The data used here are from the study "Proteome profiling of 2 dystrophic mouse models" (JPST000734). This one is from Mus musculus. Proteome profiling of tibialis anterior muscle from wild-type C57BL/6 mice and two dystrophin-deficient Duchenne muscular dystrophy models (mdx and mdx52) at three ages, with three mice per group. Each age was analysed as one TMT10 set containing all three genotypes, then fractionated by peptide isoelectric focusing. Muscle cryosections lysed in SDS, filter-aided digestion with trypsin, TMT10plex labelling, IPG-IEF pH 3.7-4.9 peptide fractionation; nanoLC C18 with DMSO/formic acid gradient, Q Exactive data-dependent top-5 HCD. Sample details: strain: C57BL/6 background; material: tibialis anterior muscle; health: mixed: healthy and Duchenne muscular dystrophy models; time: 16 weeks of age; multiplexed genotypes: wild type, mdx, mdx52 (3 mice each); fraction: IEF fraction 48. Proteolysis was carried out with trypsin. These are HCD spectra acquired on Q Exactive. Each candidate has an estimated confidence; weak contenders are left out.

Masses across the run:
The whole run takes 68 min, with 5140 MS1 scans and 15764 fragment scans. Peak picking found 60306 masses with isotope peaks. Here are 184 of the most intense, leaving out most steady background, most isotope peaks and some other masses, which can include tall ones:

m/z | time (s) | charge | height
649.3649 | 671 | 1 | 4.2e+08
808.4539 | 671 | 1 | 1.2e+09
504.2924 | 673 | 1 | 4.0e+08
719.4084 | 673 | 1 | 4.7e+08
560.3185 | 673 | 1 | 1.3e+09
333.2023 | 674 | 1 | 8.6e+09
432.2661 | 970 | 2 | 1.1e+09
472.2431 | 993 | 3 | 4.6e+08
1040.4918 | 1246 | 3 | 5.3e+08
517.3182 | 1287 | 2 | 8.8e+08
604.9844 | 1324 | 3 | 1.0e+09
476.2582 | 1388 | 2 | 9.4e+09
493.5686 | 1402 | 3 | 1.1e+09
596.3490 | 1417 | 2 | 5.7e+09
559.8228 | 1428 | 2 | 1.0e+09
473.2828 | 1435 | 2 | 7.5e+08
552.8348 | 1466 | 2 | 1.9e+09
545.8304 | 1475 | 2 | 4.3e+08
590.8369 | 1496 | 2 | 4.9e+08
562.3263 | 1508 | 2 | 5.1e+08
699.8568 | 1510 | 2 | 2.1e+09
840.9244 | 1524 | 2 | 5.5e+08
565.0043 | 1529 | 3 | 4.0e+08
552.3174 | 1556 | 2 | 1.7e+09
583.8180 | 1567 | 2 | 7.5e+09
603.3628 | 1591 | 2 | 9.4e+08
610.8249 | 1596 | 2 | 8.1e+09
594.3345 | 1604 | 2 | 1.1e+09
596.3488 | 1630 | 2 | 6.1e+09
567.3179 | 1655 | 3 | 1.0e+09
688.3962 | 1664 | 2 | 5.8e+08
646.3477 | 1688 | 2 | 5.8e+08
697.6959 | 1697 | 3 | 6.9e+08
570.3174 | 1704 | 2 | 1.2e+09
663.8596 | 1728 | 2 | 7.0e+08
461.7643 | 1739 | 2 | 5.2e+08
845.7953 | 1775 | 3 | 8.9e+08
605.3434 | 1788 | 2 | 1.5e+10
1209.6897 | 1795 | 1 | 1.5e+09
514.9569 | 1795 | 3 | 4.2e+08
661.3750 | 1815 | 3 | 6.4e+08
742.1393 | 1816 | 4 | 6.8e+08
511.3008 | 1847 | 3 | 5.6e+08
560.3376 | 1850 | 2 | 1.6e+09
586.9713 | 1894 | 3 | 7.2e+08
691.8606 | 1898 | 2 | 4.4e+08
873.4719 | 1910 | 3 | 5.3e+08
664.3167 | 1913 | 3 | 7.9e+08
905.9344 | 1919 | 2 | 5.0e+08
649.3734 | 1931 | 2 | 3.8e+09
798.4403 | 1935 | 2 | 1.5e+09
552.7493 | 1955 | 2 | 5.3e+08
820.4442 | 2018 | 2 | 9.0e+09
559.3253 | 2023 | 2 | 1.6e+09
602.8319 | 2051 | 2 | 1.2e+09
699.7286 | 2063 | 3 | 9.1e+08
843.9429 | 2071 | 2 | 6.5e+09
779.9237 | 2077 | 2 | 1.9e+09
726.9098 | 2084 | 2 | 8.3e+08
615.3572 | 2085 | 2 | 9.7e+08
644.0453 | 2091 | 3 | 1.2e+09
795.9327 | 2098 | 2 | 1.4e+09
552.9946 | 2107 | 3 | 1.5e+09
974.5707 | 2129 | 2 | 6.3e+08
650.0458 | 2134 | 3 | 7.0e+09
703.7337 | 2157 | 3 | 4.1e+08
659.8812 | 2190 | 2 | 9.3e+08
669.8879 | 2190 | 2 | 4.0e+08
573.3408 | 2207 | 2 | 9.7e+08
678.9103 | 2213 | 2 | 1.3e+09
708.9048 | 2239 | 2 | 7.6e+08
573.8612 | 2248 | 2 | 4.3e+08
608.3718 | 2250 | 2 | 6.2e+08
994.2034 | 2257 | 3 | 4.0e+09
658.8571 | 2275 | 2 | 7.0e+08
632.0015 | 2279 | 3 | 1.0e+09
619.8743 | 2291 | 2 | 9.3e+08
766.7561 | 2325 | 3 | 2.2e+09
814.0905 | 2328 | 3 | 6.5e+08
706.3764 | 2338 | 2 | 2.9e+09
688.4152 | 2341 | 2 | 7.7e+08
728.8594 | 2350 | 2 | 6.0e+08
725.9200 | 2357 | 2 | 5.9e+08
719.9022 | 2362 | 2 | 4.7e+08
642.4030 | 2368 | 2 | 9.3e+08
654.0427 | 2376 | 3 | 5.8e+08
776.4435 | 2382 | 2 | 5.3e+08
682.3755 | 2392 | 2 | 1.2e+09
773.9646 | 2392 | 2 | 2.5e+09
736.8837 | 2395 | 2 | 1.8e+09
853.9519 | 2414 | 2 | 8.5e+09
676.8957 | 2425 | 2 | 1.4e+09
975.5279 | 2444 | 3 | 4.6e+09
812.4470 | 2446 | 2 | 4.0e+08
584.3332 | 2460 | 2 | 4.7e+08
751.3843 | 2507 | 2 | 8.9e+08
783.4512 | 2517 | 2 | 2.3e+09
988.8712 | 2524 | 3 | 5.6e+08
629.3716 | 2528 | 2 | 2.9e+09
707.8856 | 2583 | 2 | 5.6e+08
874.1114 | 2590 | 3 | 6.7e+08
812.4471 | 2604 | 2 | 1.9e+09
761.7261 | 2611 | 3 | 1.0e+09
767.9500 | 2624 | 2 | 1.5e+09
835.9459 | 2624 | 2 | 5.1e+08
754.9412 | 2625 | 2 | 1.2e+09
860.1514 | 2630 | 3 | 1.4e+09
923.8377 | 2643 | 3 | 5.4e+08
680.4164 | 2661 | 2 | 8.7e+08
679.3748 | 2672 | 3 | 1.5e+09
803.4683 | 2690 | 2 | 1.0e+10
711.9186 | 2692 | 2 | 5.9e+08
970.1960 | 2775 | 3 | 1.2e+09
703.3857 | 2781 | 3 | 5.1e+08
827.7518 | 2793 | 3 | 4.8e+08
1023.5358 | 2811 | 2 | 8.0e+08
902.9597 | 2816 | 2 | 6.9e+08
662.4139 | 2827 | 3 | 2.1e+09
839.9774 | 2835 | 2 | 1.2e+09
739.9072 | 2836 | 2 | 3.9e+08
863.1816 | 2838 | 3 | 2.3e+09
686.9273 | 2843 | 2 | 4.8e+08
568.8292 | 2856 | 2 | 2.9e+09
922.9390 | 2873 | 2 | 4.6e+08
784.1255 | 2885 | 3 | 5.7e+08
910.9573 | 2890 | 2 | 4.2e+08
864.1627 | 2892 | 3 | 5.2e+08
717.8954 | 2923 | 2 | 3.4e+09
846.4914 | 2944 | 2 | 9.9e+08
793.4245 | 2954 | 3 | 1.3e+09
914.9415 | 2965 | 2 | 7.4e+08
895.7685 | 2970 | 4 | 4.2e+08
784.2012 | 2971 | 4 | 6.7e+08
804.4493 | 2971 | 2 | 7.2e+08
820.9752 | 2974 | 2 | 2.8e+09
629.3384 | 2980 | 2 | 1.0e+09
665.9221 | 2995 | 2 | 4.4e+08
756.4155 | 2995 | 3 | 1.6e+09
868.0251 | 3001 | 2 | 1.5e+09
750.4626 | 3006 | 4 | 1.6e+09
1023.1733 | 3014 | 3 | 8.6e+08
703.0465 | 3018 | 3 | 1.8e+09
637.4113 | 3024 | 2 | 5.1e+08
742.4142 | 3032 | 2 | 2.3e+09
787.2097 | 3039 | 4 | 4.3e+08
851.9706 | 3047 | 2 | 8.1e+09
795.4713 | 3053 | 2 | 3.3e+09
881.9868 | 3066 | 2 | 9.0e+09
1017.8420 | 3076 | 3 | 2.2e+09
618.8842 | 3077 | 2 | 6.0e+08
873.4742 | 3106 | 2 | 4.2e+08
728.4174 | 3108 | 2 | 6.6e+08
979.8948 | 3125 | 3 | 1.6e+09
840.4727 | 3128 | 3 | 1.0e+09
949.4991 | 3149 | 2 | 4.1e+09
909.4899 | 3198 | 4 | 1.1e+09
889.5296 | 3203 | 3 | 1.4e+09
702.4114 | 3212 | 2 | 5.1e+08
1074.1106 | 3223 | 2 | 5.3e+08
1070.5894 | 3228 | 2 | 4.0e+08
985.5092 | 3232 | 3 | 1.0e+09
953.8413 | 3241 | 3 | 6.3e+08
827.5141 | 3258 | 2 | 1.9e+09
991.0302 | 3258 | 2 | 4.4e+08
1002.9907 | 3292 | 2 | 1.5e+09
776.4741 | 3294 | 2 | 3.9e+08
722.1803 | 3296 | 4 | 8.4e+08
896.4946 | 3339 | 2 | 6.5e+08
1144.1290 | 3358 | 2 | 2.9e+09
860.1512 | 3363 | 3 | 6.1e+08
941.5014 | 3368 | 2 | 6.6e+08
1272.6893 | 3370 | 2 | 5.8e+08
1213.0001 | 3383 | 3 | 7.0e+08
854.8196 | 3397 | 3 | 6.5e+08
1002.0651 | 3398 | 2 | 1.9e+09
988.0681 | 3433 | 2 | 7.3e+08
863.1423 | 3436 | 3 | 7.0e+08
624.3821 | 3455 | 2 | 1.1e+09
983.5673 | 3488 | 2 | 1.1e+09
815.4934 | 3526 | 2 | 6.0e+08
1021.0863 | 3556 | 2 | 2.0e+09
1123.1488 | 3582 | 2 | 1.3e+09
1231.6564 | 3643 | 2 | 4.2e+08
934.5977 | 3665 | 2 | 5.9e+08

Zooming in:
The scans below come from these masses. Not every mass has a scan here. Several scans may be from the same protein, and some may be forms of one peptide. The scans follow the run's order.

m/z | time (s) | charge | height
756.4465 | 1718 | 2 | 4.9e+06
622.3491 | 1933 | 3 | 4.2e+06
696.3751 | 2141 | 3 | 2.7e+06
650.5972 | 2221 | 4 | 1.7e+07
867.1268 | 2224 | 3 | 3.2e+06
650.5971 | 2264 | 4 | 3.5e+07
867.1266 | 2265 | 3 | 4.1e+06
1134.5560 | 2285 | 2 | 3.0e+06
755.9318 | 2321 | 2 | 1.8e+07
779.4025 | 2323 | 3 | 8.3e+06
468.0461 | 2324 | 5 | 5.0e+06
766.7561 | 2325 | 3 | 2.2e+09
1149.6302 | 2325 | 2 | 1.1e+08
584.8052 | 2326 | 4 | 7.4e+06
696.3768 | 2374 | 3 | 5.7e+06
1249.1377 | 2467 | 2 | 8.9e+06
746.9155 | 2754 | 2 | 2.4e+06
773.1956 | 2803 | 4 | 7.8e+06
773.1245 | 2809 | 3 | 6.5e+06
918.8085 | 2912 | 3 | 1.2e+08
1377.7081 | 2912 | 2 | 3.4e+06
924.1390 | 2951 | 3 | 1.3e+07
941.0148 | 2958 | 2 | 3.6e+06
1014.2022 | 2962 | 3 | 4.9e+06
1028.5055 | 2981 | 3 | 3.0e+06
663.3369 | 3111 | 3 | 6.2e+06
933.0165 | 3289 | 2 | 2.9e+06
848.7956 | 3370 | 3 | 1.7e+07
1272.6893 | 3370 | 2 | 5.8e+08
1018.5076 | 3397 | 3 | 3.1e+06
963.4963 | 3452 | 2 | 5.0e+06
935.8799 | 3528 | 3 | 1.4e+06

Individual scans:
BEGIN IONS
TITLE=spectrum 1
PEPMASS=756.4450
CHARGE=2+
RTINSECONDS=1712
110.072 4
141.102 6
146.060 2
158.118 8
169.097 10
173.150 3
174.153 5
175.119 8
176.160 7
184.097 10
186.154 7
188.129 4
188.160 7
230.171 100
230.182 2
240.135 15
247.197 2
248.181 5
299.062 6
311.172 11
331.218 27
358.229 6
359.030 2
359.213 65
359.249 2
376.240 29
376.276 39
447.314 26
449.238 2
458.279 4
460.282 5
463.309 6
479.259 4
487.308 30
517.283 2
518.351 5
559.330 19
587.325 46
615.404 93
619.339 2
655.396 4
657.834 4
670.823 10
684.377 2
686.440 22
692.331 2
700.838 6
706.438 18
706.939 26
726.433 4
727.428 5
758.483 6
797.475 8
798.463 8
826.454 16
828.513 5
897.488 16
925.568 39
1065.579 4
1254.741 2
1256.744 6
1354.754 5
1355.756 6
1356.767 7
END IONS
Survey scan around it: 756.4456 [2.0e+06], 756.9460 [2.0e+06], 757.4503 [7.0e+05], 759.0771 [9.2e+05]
Best hit: (+229.16)-EK(+100.02)PAAAPAAK(+229.16) (probable)
Fragment annotation: 141.102 = int. PA-CO, 169.097 = int. PA, 230.171 = whole tag, 240.135 = int. PAA, 311.172 = int. PAAA, 331.218 = a(1), 359.213 = b(1), 359.249 = y(1)-NH3, 376.276 = y(1), 447.314 = y(2), 479.259 = int. PAAAPA, 518.351 = y(3), 559.330 = a(2), 587.325 = b(2), 615.404 = y(4), 684.377 = b(3), 686.440 = y(5), 826.454 = b(5), 828.513 = y(7), 897.488 = b(6), 925.568 = y(8), 1065.579 = b(8)

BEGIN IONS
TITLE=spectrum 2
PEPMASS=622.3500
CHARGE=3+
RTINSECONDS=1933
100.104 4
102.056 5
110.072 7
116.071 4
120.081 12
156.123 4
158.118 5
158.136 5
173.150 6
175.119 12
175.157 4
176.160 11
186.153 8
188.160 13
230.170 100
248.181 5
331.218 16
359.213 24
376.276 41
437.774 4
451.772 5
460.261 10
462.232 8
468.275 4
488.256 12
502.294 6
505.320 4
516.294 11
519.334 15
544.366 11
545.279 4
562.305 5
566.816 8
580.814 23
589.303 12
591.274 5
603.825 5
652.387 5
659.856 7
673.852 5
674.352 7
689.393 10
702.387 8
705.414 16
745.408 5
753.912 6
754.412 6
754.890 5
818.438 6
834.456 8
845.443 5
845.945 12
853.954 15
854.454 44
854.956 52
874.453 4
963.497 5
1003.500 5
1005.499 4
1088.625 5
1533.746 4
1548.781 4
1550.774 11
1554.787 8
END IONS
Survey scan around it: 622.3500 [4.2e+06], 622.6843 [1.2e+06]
Best hit: (+229.16)-EEGK(+229.16)EEWE(+14.02)K(+229.16) (probable)
Fragment annotation: 102.056 = E immonium, 230.170 = whole tag, 331.218 = a(1), 359.213 = b(1), 376.276 = y(1), 451.772 = b(4) 2+, 460.261 = a(2), 488.256 = b(2), 516.294 = b(5) 2+, 519.334 = y(2), 545.279 = b(3), 580.814 = b(6) 2+, 673.852 = b(7) 2+, 674.352 = b(7) 2+ iso1, 689.393 = y(7) 2+, 705.414 = y(3), 745.408 = y(8)-NH3 2+, 753.912 = y(8) 2+, 754.412 = y(8) 2+ iso1, 834.456 = y(4), 963.497 = y(5)

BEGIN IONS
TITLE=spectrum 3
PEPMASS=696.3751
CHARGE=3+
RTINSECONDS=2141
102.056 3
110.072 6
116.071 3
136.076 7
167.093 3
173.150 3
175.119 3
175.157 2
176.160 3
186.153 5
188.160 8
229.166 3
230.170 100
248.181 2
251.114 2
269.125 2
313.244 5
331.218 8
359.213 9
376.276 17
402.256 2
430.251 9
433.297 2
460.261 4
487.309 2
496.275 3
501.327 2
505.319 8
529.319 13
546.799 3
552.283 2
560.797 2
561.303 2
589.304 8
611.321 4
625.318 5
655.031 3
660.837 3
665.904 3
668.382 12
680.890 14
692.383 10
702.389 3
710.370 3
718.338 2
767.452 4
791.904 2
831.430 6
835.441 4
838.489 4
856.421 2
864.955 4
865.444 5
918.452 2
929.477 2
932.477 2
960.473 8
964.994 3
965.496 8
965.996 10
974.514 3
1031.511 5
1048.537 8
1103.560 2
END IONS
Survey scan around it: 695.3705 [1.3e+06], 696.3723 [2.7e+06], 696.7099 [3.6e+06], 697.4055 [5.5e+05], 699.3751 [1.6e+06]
Best hit: (+229.16)-EAVYE(+14.02)REEAVYEK(+229.16) (probable)
Fragment annotation: 102.056 = E immonium, 136.076 = Y immonium, 230.170 = whole tag, 331.218 = a(1), 359.213 = b(1), 376.276 = y(1), 402.256 = a(2), 430.251 = b(2), 487.309 = y(2)-H2O, 496.275 = b(6) 2+, 501.327 = a(3), 505.319 = y(2), 529.319 = b(3), 552.283 = b(7)-NH3 2+, 560.797 = b(7) 2+, 561.303 = b(7) 2+ iso1, 625.318 = b(8) 2+, 660.837 = b(9) 2+, 668.382 = y(3), 692.383 = b(4), 710.370 = b(10) 2+, 767.452 = y(4), 791.904 = b(11) 2+, 835.441 = b(5), 838.489 = y(5), 856.421 = b(12) 2+, 864.955 = y(12) 2+, 974.514 = b(6)-NH3, 1103.560 = b(7)-NH3

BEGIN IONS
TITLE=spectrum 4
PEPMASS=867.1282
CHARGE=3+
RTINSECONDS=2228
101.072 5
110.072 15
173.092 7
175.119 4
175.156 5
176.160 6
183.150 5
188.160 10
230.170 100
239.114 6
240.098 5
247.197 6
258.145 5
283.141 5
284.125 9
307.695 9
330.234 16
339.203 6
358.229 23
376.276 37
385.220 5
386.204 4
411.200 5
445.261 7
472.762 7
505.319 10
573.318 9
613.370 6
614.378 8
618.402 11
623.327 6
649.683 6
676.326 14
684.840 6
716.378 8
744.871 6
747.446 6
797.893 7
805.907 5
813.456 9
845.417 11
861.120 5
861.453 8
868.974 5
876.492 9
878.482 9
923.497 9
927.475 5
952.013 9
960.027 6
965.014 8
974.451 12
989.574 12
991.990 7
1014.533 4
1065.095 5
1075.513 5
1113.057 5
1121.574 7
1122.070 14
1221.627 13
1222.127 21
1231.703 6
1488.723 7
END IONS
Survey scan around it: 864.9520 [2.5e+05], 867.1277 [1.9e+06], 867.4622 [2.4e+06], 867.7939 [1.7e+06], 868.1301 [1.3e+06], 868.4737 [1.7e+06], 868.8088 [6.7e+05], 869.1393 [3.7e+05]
Best hit: (+229.16)-QSQE(+14.02)EETHRLEIEELEK(+229.16) (probable)
Fragment annotation: 101.072 = Q immonium, 110.072 = H immonium, 230.170 = whole tag, 239.114 = int. TH, 330.234 = a(1), 358.229 = b(1), 376.276 = y(1), 445.261 = b(2), 505.319 = y(2), 573.318 = b(3), 618.402 = y(3), 676.326 = b(9)-NH3 2+, 684.840 = b(9) 2+, 716.378 = b(4), 747.446 = y(4), 805.907 = b(11) 2+, 813.456 = y(11) 2+, 845.417 = b(5), 861.120 = precursor-H2O 3+, 861.453 = precursor-NH3 3+, 868.974 = y(12)-H2O 2+, 876.492 = y(5), 989.574 = y(6), 1075.513 = b(7), 1113.057 = y(16)-NH3 2+, 1121.574 = y(16) 2+, 1122.070 = y(16) 2+ iso1, 1231.703 = y(8)

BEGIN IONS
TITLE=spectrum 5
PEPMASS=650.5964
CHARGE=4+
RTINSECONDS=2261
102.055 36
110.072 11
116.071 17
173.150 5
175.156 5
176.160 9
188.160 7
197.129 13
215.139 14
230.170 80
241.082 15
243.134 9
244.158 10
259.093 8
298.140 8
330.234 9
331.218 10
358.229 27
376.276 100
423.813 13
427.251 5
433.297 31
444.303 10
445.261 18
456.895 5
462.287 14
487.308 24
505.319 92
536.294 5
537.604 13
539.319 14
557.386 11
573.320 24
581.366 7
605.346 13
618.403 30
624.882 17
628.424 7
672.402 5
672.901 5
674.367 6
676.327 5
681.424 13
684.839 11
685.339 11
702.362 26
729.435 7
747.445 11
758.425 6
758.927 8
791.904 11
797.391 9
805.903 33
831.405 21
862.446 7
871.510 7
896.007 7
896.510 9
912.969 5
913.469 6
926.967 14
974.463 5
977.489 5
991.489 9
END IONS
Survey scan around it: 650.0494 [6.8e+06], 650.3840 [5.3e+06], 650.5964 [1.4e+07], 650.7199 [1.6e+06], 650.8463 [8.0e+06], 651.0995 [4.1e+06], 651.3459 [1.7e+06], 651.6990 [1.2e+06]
The same neutral mass as scan 4, in a different charge state. A modification may sit on another residue here, which would move the fragments between the two sites. Recurring here: scan 4's b(2), b(3), b(9) 2+, b(11) 2+, y(1), y(2), y(3) and y(4).
Best hit: (+229.16)-QSQEEE(+14.02)THRLEIEELEK(+229.16) (probable)
Fragment annotation: 102.055 = E immonium, 110.072 = H immonium, 215.139 = int. LE-CO, 230.170 = whole tag, 241.082 = int. EE-H2O, 243.134 = int. LE, 244.158 = y(2)-H2O 2+, 259.093 = int. EE, 330.234 = a(1), 358.229 = b(1), 376.276 = y(1), 427.251 = b(2)-H2O, 445.261 = b(2), 456.895 = b(9) 3+, 487.308 = y(2)-H2O, 505.319 = y(2), 536.294 = int. HRLE, 537.604 = b(11) 3+, 573.320 = b(3), 618.403 = y(3), 674.367 = a(4), 676.327 = b(9)-NH3 2+, 684.839 = b(9) 2+, 685.339 = b(4)-NH3, 702.362 = b(4), 729.435 = y(4)-H2O, 747.445 = y(4), 797.391 = b(11)-NH3 2+, 805.903 = b(11) 2+, 831.405 = b(5), 862.446 = b(12) 2+, 926.967 = b(13) 2+, 974.463 = b(6), 991.489 = b(14) 2+

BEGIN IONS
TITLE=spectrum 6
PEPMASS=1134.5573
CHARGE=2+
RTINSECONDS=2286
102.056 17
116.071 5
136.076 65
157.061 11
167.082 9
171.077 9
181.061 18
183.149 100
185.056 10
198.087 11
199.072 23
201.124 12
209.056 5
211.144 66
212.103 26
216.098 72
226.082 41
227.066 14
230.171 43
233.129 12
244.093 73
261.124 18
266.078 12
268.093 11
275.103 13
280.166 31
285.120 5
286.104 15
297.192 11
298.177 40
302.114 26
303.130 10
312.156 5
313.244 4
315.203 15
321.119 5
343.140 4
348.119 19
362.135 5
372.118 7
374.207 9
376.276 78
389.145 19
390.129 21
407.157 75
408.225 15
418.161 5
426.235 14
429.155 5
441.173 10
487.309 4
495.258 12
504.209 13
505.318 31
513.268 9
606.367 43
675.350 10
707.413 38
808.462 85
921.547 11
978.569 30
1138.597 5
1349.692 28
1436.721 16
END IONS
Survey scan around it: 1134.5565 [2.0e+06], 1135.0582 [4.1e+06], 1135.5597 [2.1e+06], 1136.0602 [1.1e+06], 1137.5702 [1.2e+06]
Best hit: NEYPLSQSPNC(+57.02)GITTTEK(+229.16) (confident)
Fragment annotation: 102.056 = E immonium, 136.076 = Y immonium, 183.149 = int. PL-CO, 201.124 = int. LS, 211.144 = int. PL, 212.103 = int. PN, 216.098 = a(2), 226.082 = b(2)-H2O, 227.066 = b(2)-NH3, 230.171 = whole tag, 233.129 = int. YP-CO, 244.093 = b(2), 261.124 = int. YP, 280.166 = int. PLS-H2O, 285.120 = int. SQS-H2O, 298.177 = int. PLS, 303.130 = int. SQS, 374.207 = int. YPL, 376.276 = y(1), 389.145 = b(3)-H2O, 390.129 = b(3)-NH3, 407.157 = b(3), 426.235 = int. PLSQ, 429.155 = int. PNC(+57.02)G, 487.309 = y(2)-H2O, 504.209 = b(4), 505.318 = y(2), 513.268 = int. PLSQS, 606.367 = y(3), 675.350 = y(10) 2+, 707.413 = y(4), 808.462 = y(5), 921.547 = y(6), 978.569 = y(7), 1138.597 = y(8), 1349.692 = y(10), 1436.721 = y(11)

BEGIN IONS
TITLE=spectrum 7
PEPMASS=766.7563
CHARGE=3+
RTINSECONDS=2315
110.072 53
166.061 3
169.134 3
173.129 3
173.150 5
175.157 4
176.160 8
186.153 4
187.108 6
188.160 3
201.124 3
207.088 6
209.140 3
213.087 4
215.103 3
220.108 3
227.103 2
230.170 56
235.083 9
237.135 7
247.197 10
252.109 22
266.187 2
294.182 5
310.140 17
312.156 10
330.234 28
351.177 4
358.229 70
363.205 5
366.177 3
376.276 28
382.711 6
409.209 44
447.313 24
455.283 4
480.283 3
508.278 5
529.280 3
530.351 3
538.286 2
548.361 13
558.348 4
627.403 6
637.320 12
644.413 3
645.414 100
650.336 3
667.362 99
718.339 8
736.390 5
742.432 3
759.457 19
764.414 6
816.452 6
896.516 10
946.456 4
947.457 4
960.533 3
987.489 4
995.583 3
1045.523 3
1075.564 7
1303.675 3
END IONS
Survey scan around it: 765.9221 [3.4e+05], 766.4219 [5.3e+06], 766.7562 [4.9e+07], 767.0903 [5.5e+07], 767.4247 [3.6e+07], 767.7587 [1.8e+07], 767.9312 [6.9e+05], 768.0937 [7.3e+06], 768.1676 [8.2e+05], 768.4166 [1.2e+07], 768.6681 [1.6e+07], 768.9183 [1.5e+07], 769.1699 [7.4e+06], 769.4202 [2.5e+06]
Best hit: (+229.16)-QPPDPPVDVEVHNPTAK(+229.16) (confident)
Fragment annotation: 110.072 = H immonium, 187.108 = int. VD-CO, 209.140 = int. VH-CO, 213.087 = int. PD, 215.103 = int. VD, 230.170 = whole tag, 237.135 = int. VH, 252.109 = int. HN, 294.182 = int. PPV, 310.140 = int. PPD, 312.156 = int. PVD, 330.234 = a(1), 351.177 = int. VHN, 358.229 = b(1), 366.177 = int. EVH, 376.276 = y(1), 409.209 = int. DPPV, 447.313 = y(2), 455.283 = b(2), 508.278 = int. PPVDV, 530.351 = y(3)-H2O, 548.361 = y(3), 627.403 = y(4)-H2O, 637.320 = int. PPVDVE, 645.414 = y(4), 650.336 = b(4)-NH3, 667.362 = b(4), 742.432 = y(5)-NH3, 759.457 = y(5), 764.414 = b(5), 816.452 = y(13) 2+, 896.516 = y(6), 960.533 = b(7), 995.583 = y(7), 1075.564 = b(8), 1303.675 = b(10)

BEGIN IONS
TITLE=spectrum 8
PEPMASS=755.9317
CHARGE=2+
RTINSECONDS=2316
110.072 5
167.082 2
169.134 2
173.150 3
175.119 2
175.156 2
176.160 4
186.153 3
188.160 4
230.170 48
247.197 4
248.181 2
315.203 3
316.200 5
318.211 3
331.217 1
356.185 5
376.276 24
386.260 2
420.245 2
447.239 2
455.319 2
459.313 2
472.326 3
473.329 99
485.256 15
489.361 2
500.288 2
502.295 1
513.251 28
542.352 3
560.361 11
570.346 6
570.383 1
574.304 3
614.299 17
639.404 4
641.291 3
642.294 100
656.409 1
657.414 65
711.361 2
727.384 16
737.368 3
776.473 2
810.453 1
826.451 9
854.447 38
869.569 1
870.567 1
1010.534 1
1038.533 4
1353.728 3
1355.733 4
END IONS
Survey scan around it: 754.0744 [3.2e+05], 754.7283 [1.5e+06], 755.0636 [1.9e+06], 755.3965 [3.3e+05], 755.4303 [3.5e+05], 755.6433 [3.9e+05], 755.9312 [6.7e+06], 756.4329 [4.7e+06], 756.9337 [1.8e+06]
Best hit: (+229.16)-D(-18.01)GEEIVPSPK(+229.16) (likely); (+229.16)-DGE(-18.01)EIVPSPK(+229.16) (unlikely)
Fragment annotation for the first candidate: 230.170 = whole tag, 376.276 = y(1), 455.319 = y(2)-H2O, 473.329 = y(2), 485.256 = a(3), 513.251 = b(3), 542.352 = y(3)-H2O, 560.361 = y(3), 614.299 = a(4), 639.404 = y(4)-H2O, 642.294 = b(4), 657.414 = y(4), 737.368 = b(5)-H2O, 826.451 = a(6), 854.447 = b(6), 869.569 = y(6), 870.567 = y(6) iso1, 1010.534 = a(8), 1038.533 = b(8)

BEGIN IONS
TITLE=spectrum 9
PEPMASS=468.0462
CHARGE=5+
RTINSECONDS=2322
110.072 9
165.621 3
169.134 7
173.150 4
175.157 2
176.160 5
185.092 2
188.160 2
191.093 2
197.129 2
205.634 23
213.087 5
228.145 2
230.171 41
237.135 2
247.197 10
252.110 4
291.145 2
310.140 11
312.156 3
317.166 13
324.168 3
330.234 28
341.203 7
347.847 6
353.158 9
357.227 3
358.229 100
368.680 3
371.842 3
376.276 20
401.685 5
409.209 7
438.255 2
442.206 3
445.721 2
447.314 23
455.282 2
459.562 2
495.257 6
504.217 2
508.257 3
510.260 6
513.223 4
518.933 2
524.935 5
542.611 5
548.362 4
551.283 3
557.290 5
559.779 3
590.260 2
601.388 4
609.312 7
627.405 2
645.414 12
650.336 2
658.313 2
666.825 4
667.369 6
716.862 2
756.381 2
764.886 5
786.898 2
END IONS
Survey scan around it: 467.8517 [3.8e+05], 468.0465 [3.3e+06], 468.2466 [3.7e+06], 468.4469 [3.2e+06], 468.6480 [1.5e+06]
Against scan 7, the neutral mass is about 37.95 Da heavier. Recurring here: that scan's b(1), b(2), b(4), y(1), y(2), y(3) and y(4).
Best hit: (+229.16)-QPPDPPVDVEVHNPTAK(+229.16) with a calcium ion in place of two protons (+37.947 Da) (unlocalised) (probable)
Fragment annotation: 110.072 = H immonium, 169.134 = int. PV-CO, 185.092 = int. PD-CO, 197.129 = int. PV, 213.087 = int. PD, 230.171 = whole tag, 237.135 = int. VH, 252.110 = int. HN, 310.140 = int. PPD, 312.156 = int. PVD, 330.234 = a(1), 358.229 = b(1), 376.276 = y(1), 409.209 = int. DPPV, 438.255 = b(2)-NH3, 447.314 = y(2), 455.282 = b(2), 459.562 = y(10) 3+, 524.935 = y(12) 3+, 548.362 = y(3), 557.290 = y(13) 3+, 627.405 = y(4)-H2O, 645.414 = y(4), 650.336 = b(4)-NH3, 667.369 = b(4), 786.898 = y(12) 2+

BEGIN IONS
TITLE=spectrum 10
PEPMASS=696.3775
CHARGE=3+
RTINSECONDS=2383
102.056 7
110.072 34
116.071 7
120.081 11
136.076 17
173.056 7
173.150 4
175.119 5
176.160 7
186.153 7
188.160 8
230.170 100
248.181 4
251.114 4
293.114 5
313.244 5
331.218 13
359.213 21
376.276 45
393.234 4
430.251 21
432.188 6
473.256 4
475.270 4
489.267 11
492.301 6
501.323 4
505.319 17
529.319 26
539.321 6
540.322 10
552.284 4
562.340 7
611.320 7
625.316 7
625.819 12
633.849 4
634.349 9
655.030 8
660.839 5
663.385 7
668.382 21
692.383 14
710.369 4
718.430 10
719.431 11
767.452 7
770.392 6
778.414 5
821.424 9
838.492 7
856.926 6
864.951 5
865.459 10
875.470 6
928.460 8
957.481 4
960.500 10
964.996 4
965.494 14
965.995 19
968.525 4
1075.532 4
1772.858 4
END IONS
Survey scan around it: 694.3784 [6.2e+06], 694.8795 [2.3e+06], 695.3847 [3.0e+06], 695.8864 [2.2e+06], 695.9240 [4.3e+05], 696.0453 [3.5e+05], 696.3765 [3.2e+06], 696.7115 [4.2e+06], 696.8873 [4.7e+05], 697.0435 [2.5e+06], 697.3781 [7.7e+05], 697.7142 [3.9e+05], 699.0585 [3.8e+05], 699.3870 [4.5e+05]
Best hit: (+229.16)-EAVYERE(+14.02)EAVYEK(+229.16) (possible); (+229.16)-EAVYEREE(+14.02)AVYEK(+229.16) (possible)
Fragment annotation for the first candidate: 102.056 = E immonium, 136.076 = Y immonium, 230.170 = whole tag, 331.218 = a(1), 359.213 = b(1), 376.276 = y(1), 430.251 = b(2), 489.267 = b(6) 2+, 501.323 = a(3), 505.319 = y(2), 529.319 = b(3), 552.284 = b(7)-NH3 2+, 625.316 = b(8) 2+, 633.849 = y(8) 2+, 660.839 = b(9) 2+, 668.382 = y(3), 692.383 = b(4), 710.369 = b(10) 2+, 767.452 = y(4), 821.424 = b(5), 838.492 = y(5), 864.951 = y(12) 2+, 865.459 = y(12) 2+ iso1, 960.500 = b(6)-NH3

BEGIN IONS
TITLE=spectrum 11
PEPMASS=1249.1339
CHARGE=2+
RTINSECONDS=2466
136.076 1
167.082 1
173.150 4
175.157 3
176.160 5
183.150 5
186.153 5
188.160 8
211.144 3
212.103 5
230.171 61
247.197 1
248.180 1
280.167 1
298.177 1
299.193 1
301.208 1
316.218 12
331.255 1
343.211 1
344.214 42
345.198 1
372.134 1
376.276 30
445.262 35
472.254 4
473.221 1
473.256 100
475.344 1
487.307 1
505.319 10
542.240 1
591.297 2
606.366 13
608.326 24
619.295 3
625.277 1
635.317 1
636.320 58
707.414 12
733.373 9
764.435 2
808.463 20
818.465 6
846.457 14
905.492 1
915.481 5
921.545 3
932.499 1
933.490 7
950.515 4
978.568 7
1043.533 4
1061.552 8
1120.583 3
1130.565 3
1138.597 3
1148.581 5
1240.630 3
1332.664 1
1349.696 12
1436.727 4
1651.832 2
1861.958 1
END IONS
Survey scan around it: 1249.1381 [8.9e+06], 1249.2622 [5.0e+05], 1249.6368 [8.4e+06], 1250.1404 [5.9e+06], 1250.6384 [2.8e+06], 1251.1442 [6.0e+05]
Against scan 6, this peptide measures about 229.15 Da heavier. Recurring here: that scan's y(3), y(4), y(5), y(6), y(7), y(8), y(10) and y(11). Shifted by that mass: scan 6's b(2) to 473.256, b(3) to 636.320, b(4) to 733.373.
Best hit: (+229.16)-NEYPLSQSPNC(+57.02)GITTTEK(+229.16) (confident)
Fragment annotation: 136.076 = Y immonium, 183.150 = int. PL-CO, 211.144 = int. PL, 212.103 = int. PN, 230.171 = whole tag, 280.167 = int. PLS-H2O, 298.177 = int. PLS, 316.218 = a(1), 344.214 = b(1), 372.134 = int. PNC(+57.02), 376.276 = y(1), 445.262 = a(2), 473.256 = b(2), 487.307 = y(2)-H2O, 505.319 = y(2), 542.240 = int. PNC(+57.02)GI, 606.366 = y(3), 608.326 = a(3), 619.295 = b(3)-NH3, 636.320 = b(3), 707.414 = y(4), 733.373 = b(4), 808.463 = y(5), 818.465 = a(5), 846.457 = b(5), 905.492 = a(6), 915.481 = b(6)-H2O, 921.545 = y(6), 933.490 = b(6), 978.568 = y(7), 1043.533 = b(7)-H2O, 1061.552 = b(7), 1120.583 = y(8)-H2O, 1130.565 = b(8)-H2O, 1138.597 = y(8), 1148.581 = b(8), 1240.630 = precursor-NH3 2+, 1332.664 = y(10)-NH3, 1349.696 = y(10), 1436.727 = y(11), 1651.832 = y(13), 1861.958 = y(15)

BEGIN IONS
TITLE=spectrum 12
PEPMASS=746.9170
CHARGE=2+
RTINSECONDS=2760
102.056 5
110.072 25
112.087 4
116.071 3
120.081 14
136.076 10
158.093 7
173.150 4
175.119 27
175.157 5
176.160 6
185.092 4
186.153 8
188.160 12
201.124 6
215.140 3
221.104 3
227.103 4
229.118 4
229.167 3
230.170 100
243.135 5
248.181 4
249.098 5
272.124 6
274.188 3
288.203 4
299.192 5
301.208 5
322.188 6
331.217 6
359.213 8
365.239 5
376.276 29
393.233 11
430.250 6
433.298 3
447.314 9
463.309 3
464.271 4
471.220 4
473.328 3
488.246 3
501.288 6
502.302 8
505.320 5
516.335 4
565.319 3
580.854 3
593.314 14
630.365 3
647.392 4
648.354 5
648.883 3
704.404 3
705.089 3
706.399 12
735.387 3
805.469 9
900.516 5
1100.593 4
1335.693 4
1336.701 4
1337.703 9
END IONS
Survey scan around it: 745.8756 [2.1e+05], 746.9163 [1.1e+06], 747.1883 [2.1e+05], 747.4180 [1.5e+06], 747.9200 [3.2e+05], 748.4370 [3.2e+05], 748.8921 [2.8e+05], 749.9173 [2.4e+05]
Best hit: (+229.16)-YAELVISPSER (confident)
Fragment annotation: 102.056 = E immonium, 112.087 = R-NH3 immonium, 136.076 = Y immonium, 158.093 = y(1)-NH3, 175.119 = y(1), 230.170 = whole tag, 272.124 = int. SPS, 365.239 = a(1), 393.233 = b(1), 464.271 = b(2), 471.220 = y(4)-NH3, 488.246 = y(4), 565.319 = a(3), 593.314 = b(3), 706.399 = b(4), 805.469 = b(5), 900.516 = y(8), 1100.593 = y(10)

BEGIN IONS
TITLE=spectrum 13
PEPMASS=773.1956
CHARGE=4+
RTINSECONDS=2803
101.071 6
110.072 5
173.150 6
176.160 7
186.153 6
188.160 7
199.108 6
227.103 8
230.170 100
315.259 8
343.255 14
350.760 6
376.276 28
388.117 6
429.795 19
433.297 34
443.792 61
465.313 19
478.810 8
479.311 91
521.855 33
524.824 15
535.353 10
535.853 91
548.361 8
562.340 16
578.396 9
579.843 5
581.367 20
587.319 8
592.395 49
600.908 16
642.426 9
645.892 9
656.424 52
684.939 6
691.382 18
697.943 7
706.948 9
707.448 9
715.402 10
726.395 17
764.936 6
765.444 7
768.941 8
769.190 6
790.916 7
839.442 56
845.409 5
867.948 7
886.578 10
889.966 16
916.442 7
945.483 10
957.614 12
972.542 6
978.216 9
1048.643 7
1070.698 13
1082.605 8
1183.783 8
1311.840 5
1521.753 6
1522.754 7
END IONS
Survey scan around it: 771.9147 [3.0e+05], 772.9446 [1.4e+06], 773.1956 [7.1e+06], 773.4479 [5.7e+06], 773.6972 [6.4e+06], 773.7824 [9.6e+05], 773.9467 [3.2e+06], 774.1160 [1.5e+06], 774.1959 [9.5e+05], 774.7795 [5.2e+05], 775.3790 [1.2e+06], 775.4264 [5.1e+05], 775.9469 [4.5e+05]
Best hit: unknown

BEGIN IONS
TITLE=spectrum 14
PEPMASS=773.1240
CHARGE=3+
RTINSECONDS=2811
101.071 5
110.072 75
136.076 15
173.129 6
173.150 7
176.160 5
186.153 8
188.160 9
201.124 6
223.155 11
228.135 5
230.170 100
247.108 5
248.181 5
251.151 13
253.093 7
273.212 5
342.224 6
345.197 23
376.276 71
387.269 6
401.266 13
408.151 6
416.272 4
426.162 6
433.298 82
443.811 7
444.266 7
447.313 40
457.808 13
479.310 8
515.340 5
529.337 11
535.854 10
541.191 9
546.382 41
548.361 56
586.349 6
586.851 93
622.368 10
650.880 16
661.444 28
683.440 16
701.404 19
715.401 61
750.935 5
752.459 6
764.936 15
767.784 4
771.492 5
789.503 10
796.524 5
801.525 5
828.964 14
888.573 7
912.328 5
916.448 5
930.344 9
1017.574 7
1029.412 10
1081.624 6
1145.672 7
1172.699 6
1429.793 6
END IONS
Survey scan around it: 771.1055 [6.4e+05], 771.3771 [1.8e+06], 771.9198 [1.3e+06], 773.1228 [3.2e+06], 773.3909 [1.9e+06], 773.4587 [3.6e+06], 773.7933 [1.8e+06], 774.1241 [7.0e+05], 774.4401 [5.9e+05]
Best hit: (+229.16)-DVK(+229.16)LE(+14.02)DAGEVQLTAK(+229.16) (probable)
Fragment annotation: 101.071 = Q immonium, 228.135 = int. VQ, 230.170 = whole tag, 345.197 = b(1), 376.276 = y(1), 401.266 = b(3) 2+, 416.272 = a(2), 444.266 = b(2), 447.313 = y(2), 457.808 = b(4) 2+, 529.337 = b(5) 2+, 548.361 = y(3), 586.851 = b(6) 2+, 622.368 = b(7) 2+, 650.880 = b(8) 2+, 661.444 = y(4), 715.401 = b(9) 2+, 764.936 = b(10) 2+, 771.492 = y(5)-H2O, 789.503 = y(5), 801.525 = b(3), 828.964 = b(11) 2+, 888.573 = y(6), 1145.672 = y(9), 1172.699 = b(6), 1429.793 = b(9)

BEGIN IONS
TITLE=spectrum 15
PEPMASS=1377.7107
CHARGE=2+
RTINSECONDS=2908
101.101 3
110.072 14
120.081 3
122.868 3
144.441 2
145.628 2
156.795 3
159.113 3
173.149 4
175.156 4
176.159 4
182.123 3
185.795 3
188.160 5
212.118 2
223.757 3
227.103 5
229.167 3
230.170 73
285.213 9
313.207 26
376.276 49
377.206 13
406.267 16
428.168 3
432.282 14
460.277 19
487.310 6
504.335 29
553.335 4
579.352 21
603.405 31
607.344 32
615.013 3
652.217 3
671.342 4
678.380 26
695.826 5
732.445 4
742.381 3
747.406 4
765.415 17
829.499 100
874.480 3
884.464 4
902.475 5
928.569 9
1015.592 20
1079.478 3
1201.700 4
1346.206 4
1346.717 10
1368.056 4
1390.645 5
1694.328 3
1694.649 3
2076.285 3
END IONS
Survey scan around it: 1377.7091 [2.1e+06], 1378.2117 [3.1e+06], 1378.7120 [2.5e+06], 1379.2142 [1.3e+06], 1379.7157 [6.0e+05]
Best hit: (+229.16)-M(+15.99)FFASHTEEEVSVSVPEVQK(+229.16) (confident)
Fragment annotation: 110.072 = H immonium, 120.081 = F immonium, 227.103 = int. PE, 230.170 = whole tag, 376.276 = y(1), 377.206 = b(1), 460.277 = b(2)-CH4SO, 487.310 = y(2)-NH3, 504.335 = y(2), 603.405 = y(3), 607.344 = b(3)-CH4SO, 671.342 = b(3), 678.380 = b(4)-CH4SO, 732.445 = y(4), 742.381 = b(4), 765.415 = b(5)-CH4SO, 829.499 = y(5), 902.475 = b(6)-CH4SO, 928.569 = y(6), 1015.592 = y(7), 1201.700 = y(9), 1390.645 = b(10)-CH4SO

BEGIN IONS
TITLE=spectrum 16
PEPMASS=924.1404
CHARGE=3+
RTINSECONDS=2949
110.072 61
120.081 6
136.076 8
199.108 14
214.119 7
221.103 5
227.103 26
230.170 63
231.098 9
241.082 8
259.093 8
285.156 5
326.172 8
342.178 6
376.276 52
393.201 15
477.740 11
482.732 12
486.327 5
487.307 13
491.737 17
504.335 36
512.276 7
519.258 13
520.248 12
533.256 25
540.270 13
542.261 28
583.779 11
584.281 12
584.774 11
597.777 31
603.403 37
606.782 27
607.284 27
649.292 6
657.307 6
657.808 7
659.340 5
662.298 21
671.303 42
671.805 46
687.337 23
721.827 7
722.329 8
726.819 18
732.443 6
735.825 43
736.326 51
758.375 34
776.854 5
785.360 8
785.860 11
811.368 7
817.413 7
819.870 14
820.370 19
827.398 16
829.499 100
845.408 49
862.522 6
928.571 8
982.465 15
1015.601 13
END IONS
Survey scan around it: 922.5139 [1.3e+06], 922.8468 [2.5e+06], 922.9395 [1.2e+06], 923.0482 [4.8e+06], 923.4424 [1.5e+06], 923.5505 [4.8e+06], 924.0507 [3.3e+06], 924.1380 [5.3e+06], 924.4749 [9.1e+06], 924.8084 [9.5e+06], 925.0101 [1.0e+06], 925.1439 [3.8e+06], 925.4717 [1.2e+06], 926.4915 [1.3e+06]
Against scan 15, the neutral mass is about 15.99 Da heavier. The peaks in common include that scan's y(1), y(2), y(3), y(4), y(5), y(6) and y(7). Moved by the same mass: that scan's b(1) to 393.201, b(3) to 687.337, b(4) to 758.375.
Best hit: (+229.16)-M(+31.99)FFASHTEEEVSVSVPEVQK(+229.16) (probable)
Fragment annotation: 110.072 = H immonium, 120.081 = F immonium, 199.108 = int. PE-CO, 227.103 = int. PE, 230.170 = whole tag, 231.098 = int. TE, 241.082 = int. EE-H2O, 259.093 = int. EE, 326.172 = int. VPE, 376.276 = y(1), 393.201 = b(1), 482.732 = b(6)-H2O 2+, 486.327 = y(2)-H2O, 487.307 = y(2)-NH3, 491.737 = b(6) 2+, 504.335 = y(2), 512.276 = a(2), 533.256 = b(7)-H2O 2+, 540.270 = b(2), 542.261 = b(7) 2+, 597.777 = b(8)-H2O 2+, 603.403 = y(3), 606.782 = b(8) 2+, 607.284 = b(8) 2+ iso1, 659.340 = a(3), 662.298 = b(9)-H2O 2+, 671.303 = b(9) 2+, 671.805 = b(9) 2+ iso1, 687.337 = b(3), 726.819 = b(10)-H2O 2+, 732.443 = y(4), 735.825 = b(10) 2+, 736.326 = b(10) 2+ iso1, 758.375 = b(4), 785.360 = b(11) 2+, 785.860 = b(11) 2+ iso1, 817.413 = a(5), 819.870 = b(12)-H2O 2+, 820.370 = b(12)-H2O 2+ iso1, 827.398 = b(5)-H2O, 829.499 = y(5), 845.408 = b(5), 928.571 = y(6), 982.465 = b(6), 1015.601 = y(7)

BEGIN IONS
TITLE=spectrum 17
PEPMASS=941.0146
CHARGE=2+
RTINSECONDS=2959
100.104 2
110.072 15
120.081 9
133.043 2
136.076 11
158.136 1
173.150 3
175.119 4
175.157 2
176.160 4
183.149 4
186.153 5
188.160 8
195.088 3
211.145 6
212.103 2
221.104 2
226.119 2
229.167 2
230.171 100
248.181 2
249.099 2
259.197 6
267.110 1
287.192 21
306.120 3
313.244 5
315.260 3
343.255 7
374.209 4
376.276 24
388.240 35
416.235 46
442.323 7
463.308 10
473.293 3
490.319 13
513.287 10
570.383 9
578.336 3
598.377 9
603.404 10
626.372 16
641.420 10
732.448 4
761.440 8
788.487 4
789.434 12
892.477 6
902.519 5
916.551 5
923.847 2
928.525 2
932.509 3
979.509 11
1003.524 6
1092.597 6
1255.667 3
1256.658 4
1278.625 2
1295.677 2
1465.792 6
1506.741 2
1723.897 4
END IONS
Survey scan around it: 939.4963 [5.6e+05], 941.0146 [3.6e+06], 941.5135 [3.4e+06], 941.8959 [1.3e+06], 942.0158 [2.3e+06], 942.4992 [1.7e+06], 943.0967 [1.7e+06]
Best hit: (+229.16)-GQ(+0.98)PLYLSC(+57.02)ELNK(+229.16) (confident)
Fragment annotation: 133.043 = C(cam) immonium, 136.076 = Y immonium, 183.149 = int. PL-CO, 211.145 = int. PL, 230.171 = whole tag, 259.197 = a(1), 287.192 = b(1), 374.209 = int. PLY, 376.276 = y(1), 388.240 = a(2), 416.235 = b(2), 473.293 = y(2)-NH3, 490.319 = y(2), 513.287 = b(3), 598.377 = a(4), 603.404 = y(3), 626.372 = b(4), 732.448 = y(4), 761.440 = a(5), 789.434 = b(5), 892.477 = y(5), 902.519 = b(6), 932.509 = precursor-NH3 2+, 979.509 = y(6), 1092.597 = y(7), 1255.667 = y(8), 1278.625 = b(9), 1465.792 = y(10)

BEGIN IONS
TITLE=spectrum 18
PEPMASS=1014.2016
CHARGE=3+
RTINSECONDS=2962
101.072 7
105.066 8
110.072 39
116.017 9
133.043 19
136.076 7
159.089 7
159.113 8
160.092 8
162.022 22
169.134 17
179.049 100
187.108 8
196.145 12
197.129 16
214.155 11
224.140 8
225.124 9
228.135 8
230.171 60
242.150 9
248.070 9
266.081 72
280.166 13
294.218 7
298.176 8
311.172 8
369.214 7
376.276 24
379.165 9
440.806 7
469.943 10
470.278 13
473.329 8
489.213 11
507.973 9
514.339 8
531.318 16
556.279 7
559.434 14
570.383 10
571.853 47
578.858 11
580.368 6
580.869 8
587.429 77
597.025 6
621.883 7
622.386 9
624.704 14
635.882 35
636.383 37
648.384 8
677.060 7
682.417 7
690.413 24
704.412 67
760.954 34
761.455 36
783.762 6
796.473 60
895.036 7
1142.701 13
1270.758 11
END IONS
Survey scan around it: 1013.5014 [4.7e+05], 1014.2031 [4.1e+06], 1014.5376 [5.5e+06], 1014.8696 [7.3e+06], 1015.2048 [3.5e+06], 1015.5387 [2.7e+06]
Best hit: (+229.16)-K(+229.16)PPVFDQHLAPVTASEGDSVQLSC(+57.02) (probable)
Fragment annotation: 101.072 = Q immonium, 110.072 = H immonium, 133.043 = C(cam) immonium, 159.113 = int. SV-CO, 169.134 = int. PV-CO, 179.049 = y(1), 187.108 = int. SV, 197.129 = int. PV, 214.155 = int. QL-CO, 228.135 = int. VQ, 230.171 = whole tag, 242.150 = int. QL, 248.070 = y(2)-H2O, 266.081 = y(2), 280.166 = int. PVT-H2O, 294.218 = b(1) 2+, 298.176 = int. PVT, 369.214 = int. APVT, 379.165 = y(3), 440.806 = b(4) 2+, 489.213 = y(4)-H2O, 514.339 = b(5) 2+, 556.279 = int. PPVFD, 559.434 = a(1), 571.853 = b(6) 2+, 587.429 = b(1), 635.882 = b(7) 2+, 636.383 = b(7) 2+ iso1, 704.412 = b(8) 2+, 760.954 = b(9) 2+, 761.455 = b(9) 2+ iso1, 796.473 = b(10) 2+, 1142.701 = b(6), 1270.758 = b(7)

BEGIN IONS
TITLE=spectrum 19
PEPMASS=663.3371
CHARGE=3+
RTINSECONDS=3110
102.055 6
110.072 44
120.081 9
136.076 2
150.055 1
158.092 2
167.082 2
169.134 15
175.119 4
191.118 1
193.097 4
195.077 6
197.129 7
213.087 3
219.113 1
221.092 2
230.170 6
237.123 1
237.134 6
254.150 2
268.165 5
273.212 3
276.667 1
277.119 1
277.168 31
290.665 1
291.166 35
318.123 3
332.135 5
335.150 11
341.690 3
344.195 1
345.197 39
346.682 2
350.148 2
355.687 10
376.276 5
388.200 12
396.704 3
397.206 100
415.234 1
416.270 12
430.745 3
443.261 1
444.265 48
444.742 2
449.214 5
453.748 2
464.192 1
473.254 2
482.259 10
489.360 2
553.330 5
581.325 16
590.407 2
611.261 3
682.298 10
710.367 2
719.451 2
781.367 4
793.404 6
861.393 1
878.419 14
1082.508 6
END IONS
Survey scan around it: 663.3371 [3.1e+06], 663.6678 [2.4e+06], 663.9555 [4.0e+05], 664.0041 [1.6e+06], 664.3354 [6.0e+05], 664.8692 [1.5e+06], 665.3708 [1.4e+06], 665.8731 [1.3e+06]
Best hit: (+229.16)-DVHET(-18.01)LGFPVAFEC(+57.02)R (probable)
Fragment annotation: 102.055 = E immonium, 110.072 = H immonium, 120.081 = F immonium, 158.092 = y(1)-NH3, 169.134 = int. T(-18.01)L-CO, 175.119 = y(1), 191.118 = int. AF-CO, 195.077 = int. ET(-18.01)-H2O, 197.129 = int. T(-18.01)L, 213.087 = int. ET(-18.01), 219.113 = int. AF, 230.170 = whole tag, 237.134 = int. VH, 254.150 = int. T(-18.01)LG, 268.165 = int. PVA, 277.119 = int. FE, 291.166 = b(3) 2+, 318.123 = y(2)-NH3, 332.135 = int. HET(-18.01)-H2O, 335.150 = y(2), 344.195 = int. FPV, 345.197 = b(1), 346.682 = b(4)-H2O 2+, 350.148 = int. HET(-18.01), 355.687 = b(4) 2+, 388.200 = b(5)-H2O 2+, 397.206 = b(5) 2+, 415.234 = int. LGFP, 416.270 = a(2), 444.265 = b(2), 444.742 = b(6)-H2O 2+, 449.214 = int. VHET(-18.01), 453.748 = b(6) 2+, 464.192 = y(3), 473.254 = b(7)-H2O 2+, 482.259 = b(7) 2+, 553.330 = a(3), 581.325 = b(3), 611.261 = y(4), 682.298 = y(5), 710.367 = b(4), 781.367 = y(6), 793.404 = b(5), 861.393 = y(7)-NH3, 878.419 = y(7), 1082.508 = y(9)

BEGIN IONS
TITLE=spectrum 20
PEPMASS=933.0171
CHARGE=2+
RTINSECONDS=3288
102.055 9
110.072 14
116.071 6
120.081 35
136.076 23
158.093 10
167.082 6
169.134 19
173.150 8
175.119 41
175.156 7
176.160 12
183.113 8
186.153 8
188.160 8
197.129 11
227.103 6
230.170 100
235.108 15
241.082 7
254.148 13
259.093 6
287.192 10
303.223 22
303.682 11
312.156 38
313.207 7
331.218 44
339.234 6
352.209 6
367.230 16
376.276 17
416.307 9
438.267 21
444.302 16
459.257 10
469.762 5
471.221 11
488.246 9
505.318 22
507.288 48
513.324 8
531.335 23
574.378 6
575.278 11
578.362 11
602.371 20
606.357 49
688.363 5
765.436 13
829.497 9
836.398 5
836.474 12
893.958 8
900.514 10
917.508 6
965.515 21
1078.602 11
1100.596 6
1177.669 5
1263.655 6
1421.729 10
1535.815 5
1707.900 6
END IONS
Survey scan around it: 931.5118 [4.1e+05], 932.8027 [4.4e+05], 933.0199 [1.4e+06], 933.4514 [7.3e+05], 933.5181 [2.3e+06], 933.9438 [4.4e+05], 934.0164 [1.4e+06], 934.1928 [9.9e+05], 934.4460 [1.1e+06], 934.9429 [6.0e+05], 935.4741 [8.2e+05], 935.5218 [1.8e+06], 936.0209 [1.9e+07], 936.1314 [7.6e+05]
Relative to scan 12, this peptide measures about 372.20 Da heavier. Recurring here: that scan's y(1), y(4), y(8) and y(10). Moved by the same mass: that scan's b(1) to 765.436 (b(5) here), b(2) to 836.474 (b(6) here), b(3) to 965.515 (b(7) here), b(4) to 1078.602 (b(8) here), b(5) to 1177.669 (b(9) here).
Best hit: (+229.16)-TISAYAELVISPSER (confident)
Fragment annotation: 102.055 = E immonium, 136.076 = Y immonium, 158.093 = y(1)-NH3, 175.119 = y(1), 230.170 = whole tag, 303.223 = a(1), 331.218 = b(1), 416.307 = a(2), 444.302 = b(2), 471.221 = y(4)-NH3, 488.246 = y(4), 513.324 = b(3)-H2O, 531.335 = b(3), 574.378 = a(4), 575.278 = y(5), 602.371 = b(4), 688.363 = y(6), 765.436 = b(5), 836.474 = b(6), 900.514 = y(8), 965.515 = b(7), 1078.602 = b(8), 1100.596 = y(10), 1177.669 = b(9), 1263.655 = y(11), 1421.729 = y(13)

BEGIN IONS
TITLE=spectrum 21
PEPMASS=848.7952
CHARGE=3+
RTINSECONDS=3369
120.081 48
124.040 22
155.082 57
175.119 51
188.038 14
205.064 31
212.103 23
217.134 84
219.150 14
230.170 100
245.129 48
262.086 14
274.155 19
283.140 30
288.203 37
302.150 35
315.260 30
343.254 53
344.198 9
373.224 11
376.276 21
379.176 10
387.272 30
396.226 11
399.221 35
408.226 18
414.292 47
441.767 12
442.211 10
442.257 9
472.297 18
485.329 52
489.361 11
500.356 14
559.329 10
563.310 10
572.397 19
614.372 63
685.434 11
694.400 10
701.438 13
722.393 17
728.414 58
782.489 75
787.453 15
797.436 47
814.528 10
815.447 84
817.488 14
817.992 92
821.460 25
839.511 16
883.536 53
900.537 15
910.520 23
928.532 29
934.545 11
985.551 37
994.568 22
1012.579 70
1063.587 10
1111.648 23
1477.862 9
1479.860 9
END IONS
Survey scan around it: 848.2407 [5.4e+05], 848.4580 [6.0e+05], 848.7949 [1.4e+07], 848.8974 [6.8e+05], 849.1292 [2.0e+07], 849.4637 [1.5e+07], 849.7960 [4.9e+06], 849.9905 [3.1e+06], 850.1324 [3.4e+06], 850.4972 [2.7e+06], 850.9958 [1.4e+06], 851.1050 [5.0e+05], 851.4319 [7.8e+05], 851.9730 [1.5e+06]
Best hit: (+229.16)-IAAENSIGM(+15.99)GPFVETPNALVIR (confident)
Fragment annotation: 120.081 = F immonium, 155.082 = int. GP, 175.119 = y(1), 205.064 = int. GM(+15.99), 212.103 = int. PN, 217.134 = int. PF-CO, 230.170 = whole tag, 245.129 = int. PF, 262.086 = int. GM(+15.99)G, 283.140 = int. PNA, 288.203 = y(2), 302.150 = int. GPF, 315.260 = a(1), 343.254 = b(1), 344.198 = int. PFV, 387.272 = y(3), 396.226 = int. PNAL, 414.292 = b(2), 485.329 = b(3), 500.356 = y(4), 614.372 = b(4), 685.434 = y(6), 728.414 = b(5), 782.489 = y(7), 787.453 = a(6), 797.436 = b(6)-H2O, 815.447 = b(6), 883.536 = y(8), 900.537 = a(7), 910.520 = b(7)-H2O, 928.532 = b(7), 985.551 = b(8), 994.568 = y(9)-H2O, 1012.579 = y(9), 1111.648 = y(10)

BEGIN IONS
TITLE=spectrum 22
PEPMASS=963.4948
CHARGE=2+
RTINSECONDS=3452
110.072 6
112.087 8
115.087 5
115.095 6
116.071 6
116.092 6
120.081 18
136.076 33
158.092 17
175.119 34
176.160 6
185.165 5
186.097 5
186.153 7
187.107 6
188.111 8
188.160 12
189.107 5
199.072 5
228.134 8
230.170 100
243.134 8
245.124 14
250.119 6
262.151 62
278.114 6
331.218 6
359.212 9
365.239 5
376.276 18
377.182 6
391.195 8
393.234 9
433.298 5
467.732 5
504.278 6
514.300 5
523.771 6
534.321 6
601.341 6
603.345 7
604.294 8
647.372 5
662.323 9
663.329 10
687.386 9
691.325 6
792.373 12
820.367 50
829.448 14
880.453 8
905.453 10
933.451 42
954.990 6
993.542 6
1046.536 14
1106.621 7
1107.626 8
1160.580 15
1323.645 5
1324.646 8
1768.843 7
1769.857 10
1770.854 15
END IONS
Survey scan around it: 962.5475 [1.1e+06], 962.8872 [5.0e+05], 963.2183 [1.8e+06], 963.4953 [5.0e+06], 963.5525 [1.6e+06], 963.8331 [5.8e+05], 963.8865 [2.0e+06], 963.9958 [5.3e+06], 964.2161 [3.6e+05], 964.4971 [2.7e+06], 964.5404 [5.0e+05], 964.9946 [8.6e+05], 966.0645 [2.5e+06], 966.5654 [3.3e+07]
Best hit: (+229.16)-YD(-18.01)GGSEIINYVLESR (probable)
Fragment annotation: 112.087 = R-NH3 immonium, 136.076 = Y immonium, 158.092 = y(1)-NH3, 175.119 = y(1), 228.134 = int. IN, 230.170 = whole tag, 243.134 = int. EI, 245.124 = y(2)-NH3, 250.119 = int. NY-CO, 262.151 = y(2), 278.114 = int. NY, 365.239 = a(1), 377.182 = int. NYV, 391.195 = y(3), 393.234 = b(1), 504.278 = y(4), 603.345 = y(5), 604.294 = b(4), 663.329 = a(5), 691.325 = b(5), 792.373 = a(6), 820.367 = b(6), 880.453 = y(7), 905.453 = a(7), 933.451 = b(7), 954.990 = precursor-NH3 2+, 993.542 = y(8), 1046.536 = b(8), 1106.621 = y(9), 1107.626 = y(9) iso1, 1160.580 = b(9), 1323.645 = b(10), 1324.646 = b(10) iso1

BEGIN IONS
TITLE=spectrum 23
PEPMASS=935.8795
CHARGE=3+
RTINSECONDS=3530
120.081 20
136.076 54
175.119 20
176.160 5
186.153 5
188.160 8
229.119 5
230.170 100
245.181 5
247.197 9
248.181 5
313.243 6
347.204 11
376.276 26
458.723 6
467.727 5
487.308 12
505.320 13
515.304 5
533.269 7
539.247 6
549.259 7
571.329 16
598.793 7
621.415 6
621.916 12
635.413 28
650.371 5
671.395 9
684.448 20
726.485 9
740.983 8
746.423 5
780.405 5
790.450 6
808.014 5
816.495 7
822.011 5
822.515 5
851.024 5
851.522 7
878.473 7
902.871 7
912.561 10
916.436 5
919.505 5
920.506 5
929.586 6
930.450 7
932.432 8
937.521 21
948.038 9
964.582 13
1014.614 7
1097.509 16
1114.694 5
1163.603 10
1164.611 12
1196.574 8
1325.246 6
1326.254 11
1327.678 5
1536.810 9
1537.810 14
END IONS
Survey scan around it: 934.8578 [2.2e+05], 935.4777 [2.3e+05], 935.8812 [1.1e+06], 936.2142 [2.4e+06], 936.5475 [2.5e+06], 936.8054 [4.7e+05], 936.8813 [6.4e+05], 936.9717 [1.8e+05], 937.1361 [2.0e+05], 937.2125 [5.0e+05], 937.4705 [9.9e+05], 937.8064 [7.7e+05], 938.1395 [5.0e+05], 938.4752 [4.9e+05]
Best hit: (+229.16)-LIK(+100.02)VEK(+229.16)PLYGVEVFVGETAR (unlikely)
Fragment annotation: 120.081 = F immonium, 136.076 = Y immonium, 175.119 = y(1), 230.170 = whole tag, 347.204 = y(3), 533.269 = y(5), 635.413 = b(6) 2+, 684.448 = b(3), 822.011 = b(9) 2+, 822.515 = b(9) 2+ iso1, 878.473 = y(8), 912.561 = b(5), 964.582 = b(12) 2+, 1163.603 = y(11), 1164.611 = y(11) iso1, 1536.810 = y(14), 1537.810 = y(14) iso1

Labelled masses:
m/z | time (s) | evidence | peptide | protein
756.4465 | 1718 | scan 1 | (+229.16)-EK(+100.02)PAAAPAAK(+229.16) | Ttn
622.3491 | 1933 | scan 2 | (+229.16)-EEGK(+229.16)EEWE(+14.02)K(+229.16) | Ttn
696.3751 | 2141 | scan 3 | (+229.16)-EAVYE(+14.02)REEAVYEK(+229.16) | Ttn
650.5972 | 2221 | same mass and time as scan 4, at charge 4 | (+229.16)-QSQE(+14.02)EETHRLEIEELEK(+229.16) | Ttn
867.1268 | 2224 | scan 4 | (+229.16)-QSQE(+14.02)EETHRLEIEELEK(+229.16) | Ttn
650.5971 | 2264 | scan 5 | (+229.16)-QSQEEE(+14.02)THRLEIEELEK(+229.16) | Ttn
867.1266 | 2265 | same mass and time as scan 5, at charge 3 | (+229.16)-QSQEEE(+14.02)THRLEIEELEK(+229.16) | Ttn
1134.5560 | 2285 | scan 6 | NEYPLSQSPNC(+57.02)GITTTEK(+229.16) | Ttn
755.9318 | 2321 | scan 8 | (+229.16)-D(-18.01)GEEIVPSPK(+229.16) (site uncertain) | Ttn
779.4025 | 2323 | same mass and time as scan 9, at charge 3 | (+229.16)-QPPDPPVDVEVHNPTAK(+229.16) + a calcium ion in place of two protons (+37.947 Da) (site open) | Ttn
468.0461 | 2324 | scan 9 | (+229.16)-QPPDPPVDVEVHNPTAK(+229.16) + a calcium ion in place of two protons (+37.947 Da) (site open) | Ttn
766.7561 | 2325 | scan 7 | (+229.16)-QPPDPPVDVEVHNPTAK(+229.16) | Ttn
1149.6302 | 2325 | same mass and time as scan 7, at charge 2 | (+229.16)-QPPDPPVDVEVHNPTAK(+229.16) | Ttn
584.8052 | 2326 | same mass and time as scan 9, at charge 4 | (+229.16)-QPPDPPVDVEVHNPTAK(+229.16) + a calcium ion in place of two protons (+37.947 Da) (site open) | Ttn
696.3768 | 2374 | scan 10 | (+229.16)-EAVYERE(+14.02)EAVYEK(+229.16) (site uncertain) | Ttn
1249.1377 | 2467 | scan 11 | (+229.16)-NEYPLSQSPNC(+57.02)GITTTEK(+229.16) | Ttn
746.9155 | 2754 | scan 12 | (+229.16)-YAELVISPSER | Ttn
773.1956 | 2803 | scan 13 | unlabelled | -
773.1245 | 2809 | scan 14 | (+229.16)-DVK(+229.16)LE(+14.02)DAGEVQLTAK(+229.16) | Ttn
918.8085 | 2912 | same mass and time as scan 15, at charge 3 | (+229.16)-M(+15.99)FFASHTEEEVSVSVPEVQK(+229.16) | Ttn
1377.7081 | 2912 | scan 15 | (+229.16)-M(+15.99)FFASHTEEEVSVSVPEVQK(+229.16) | Ttn
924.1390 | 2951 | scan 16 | (+229.16)-M(+31.99)FFASHTEEEVSVSVPEVQK(+229.16) | Ttn
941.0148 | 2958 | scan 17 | (+229.16)-GQ(+0.98)PLYLSC(+57.02)ELNK(+229.16) | Ttn
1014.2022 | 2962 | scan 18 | (+229.16)-K(+229.16)PPVFDQHLAPVTASEGDSVQLSC(+57.02) | Ttn
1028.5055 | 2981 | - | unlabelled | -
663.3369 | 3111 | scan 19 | (+229.16)-DVHET(-18.01)LGFPVAFEC(+57.02)R | Ttn
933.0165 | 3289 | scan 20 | (+229.16)-TISAYAELVISPSER | Ttn
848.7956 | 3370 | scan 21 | (+229.16)-IAAENSIGM(+15.99)GPFVETPNALVIR | Ttn
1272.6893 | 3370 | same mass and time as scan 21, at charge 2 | (+229.16)-IAAENSIGM(+15.99)GPFVETPNALVIR | Ttn
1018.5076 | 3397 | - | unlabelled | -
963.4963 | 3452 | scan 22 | (+229.16)-YD(-18.01)GGSEIINYVLESR | Ttn
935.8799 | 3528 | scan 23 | (+229.16)-LIK(+100.02)VEK(+229.16)PLYGVEVFVGETAR (only a guess) | Ttn, if the peptide is right

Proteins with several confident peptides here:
- Scans 1, 2, 3, 4, 5, 6, 7, 8, 9, 10, 11, 12, 14, 15, 16, 17, 18, 19, 20, 21 and 22: 16 peptides of Titin (Ttn, A2ASS6). These scans cover residues 7851-7868, 8012-8026, 9232-9255, 9325-9334, 9503-9519, 9941-9953, 10133-10152, 13016-13027, 13486-13495, 14045-14059, 15234-15248, 16367-16383, 18250-18258, 18479-18500 and 18531-18545 of its 35213 residues. Scan 23 may belong here too.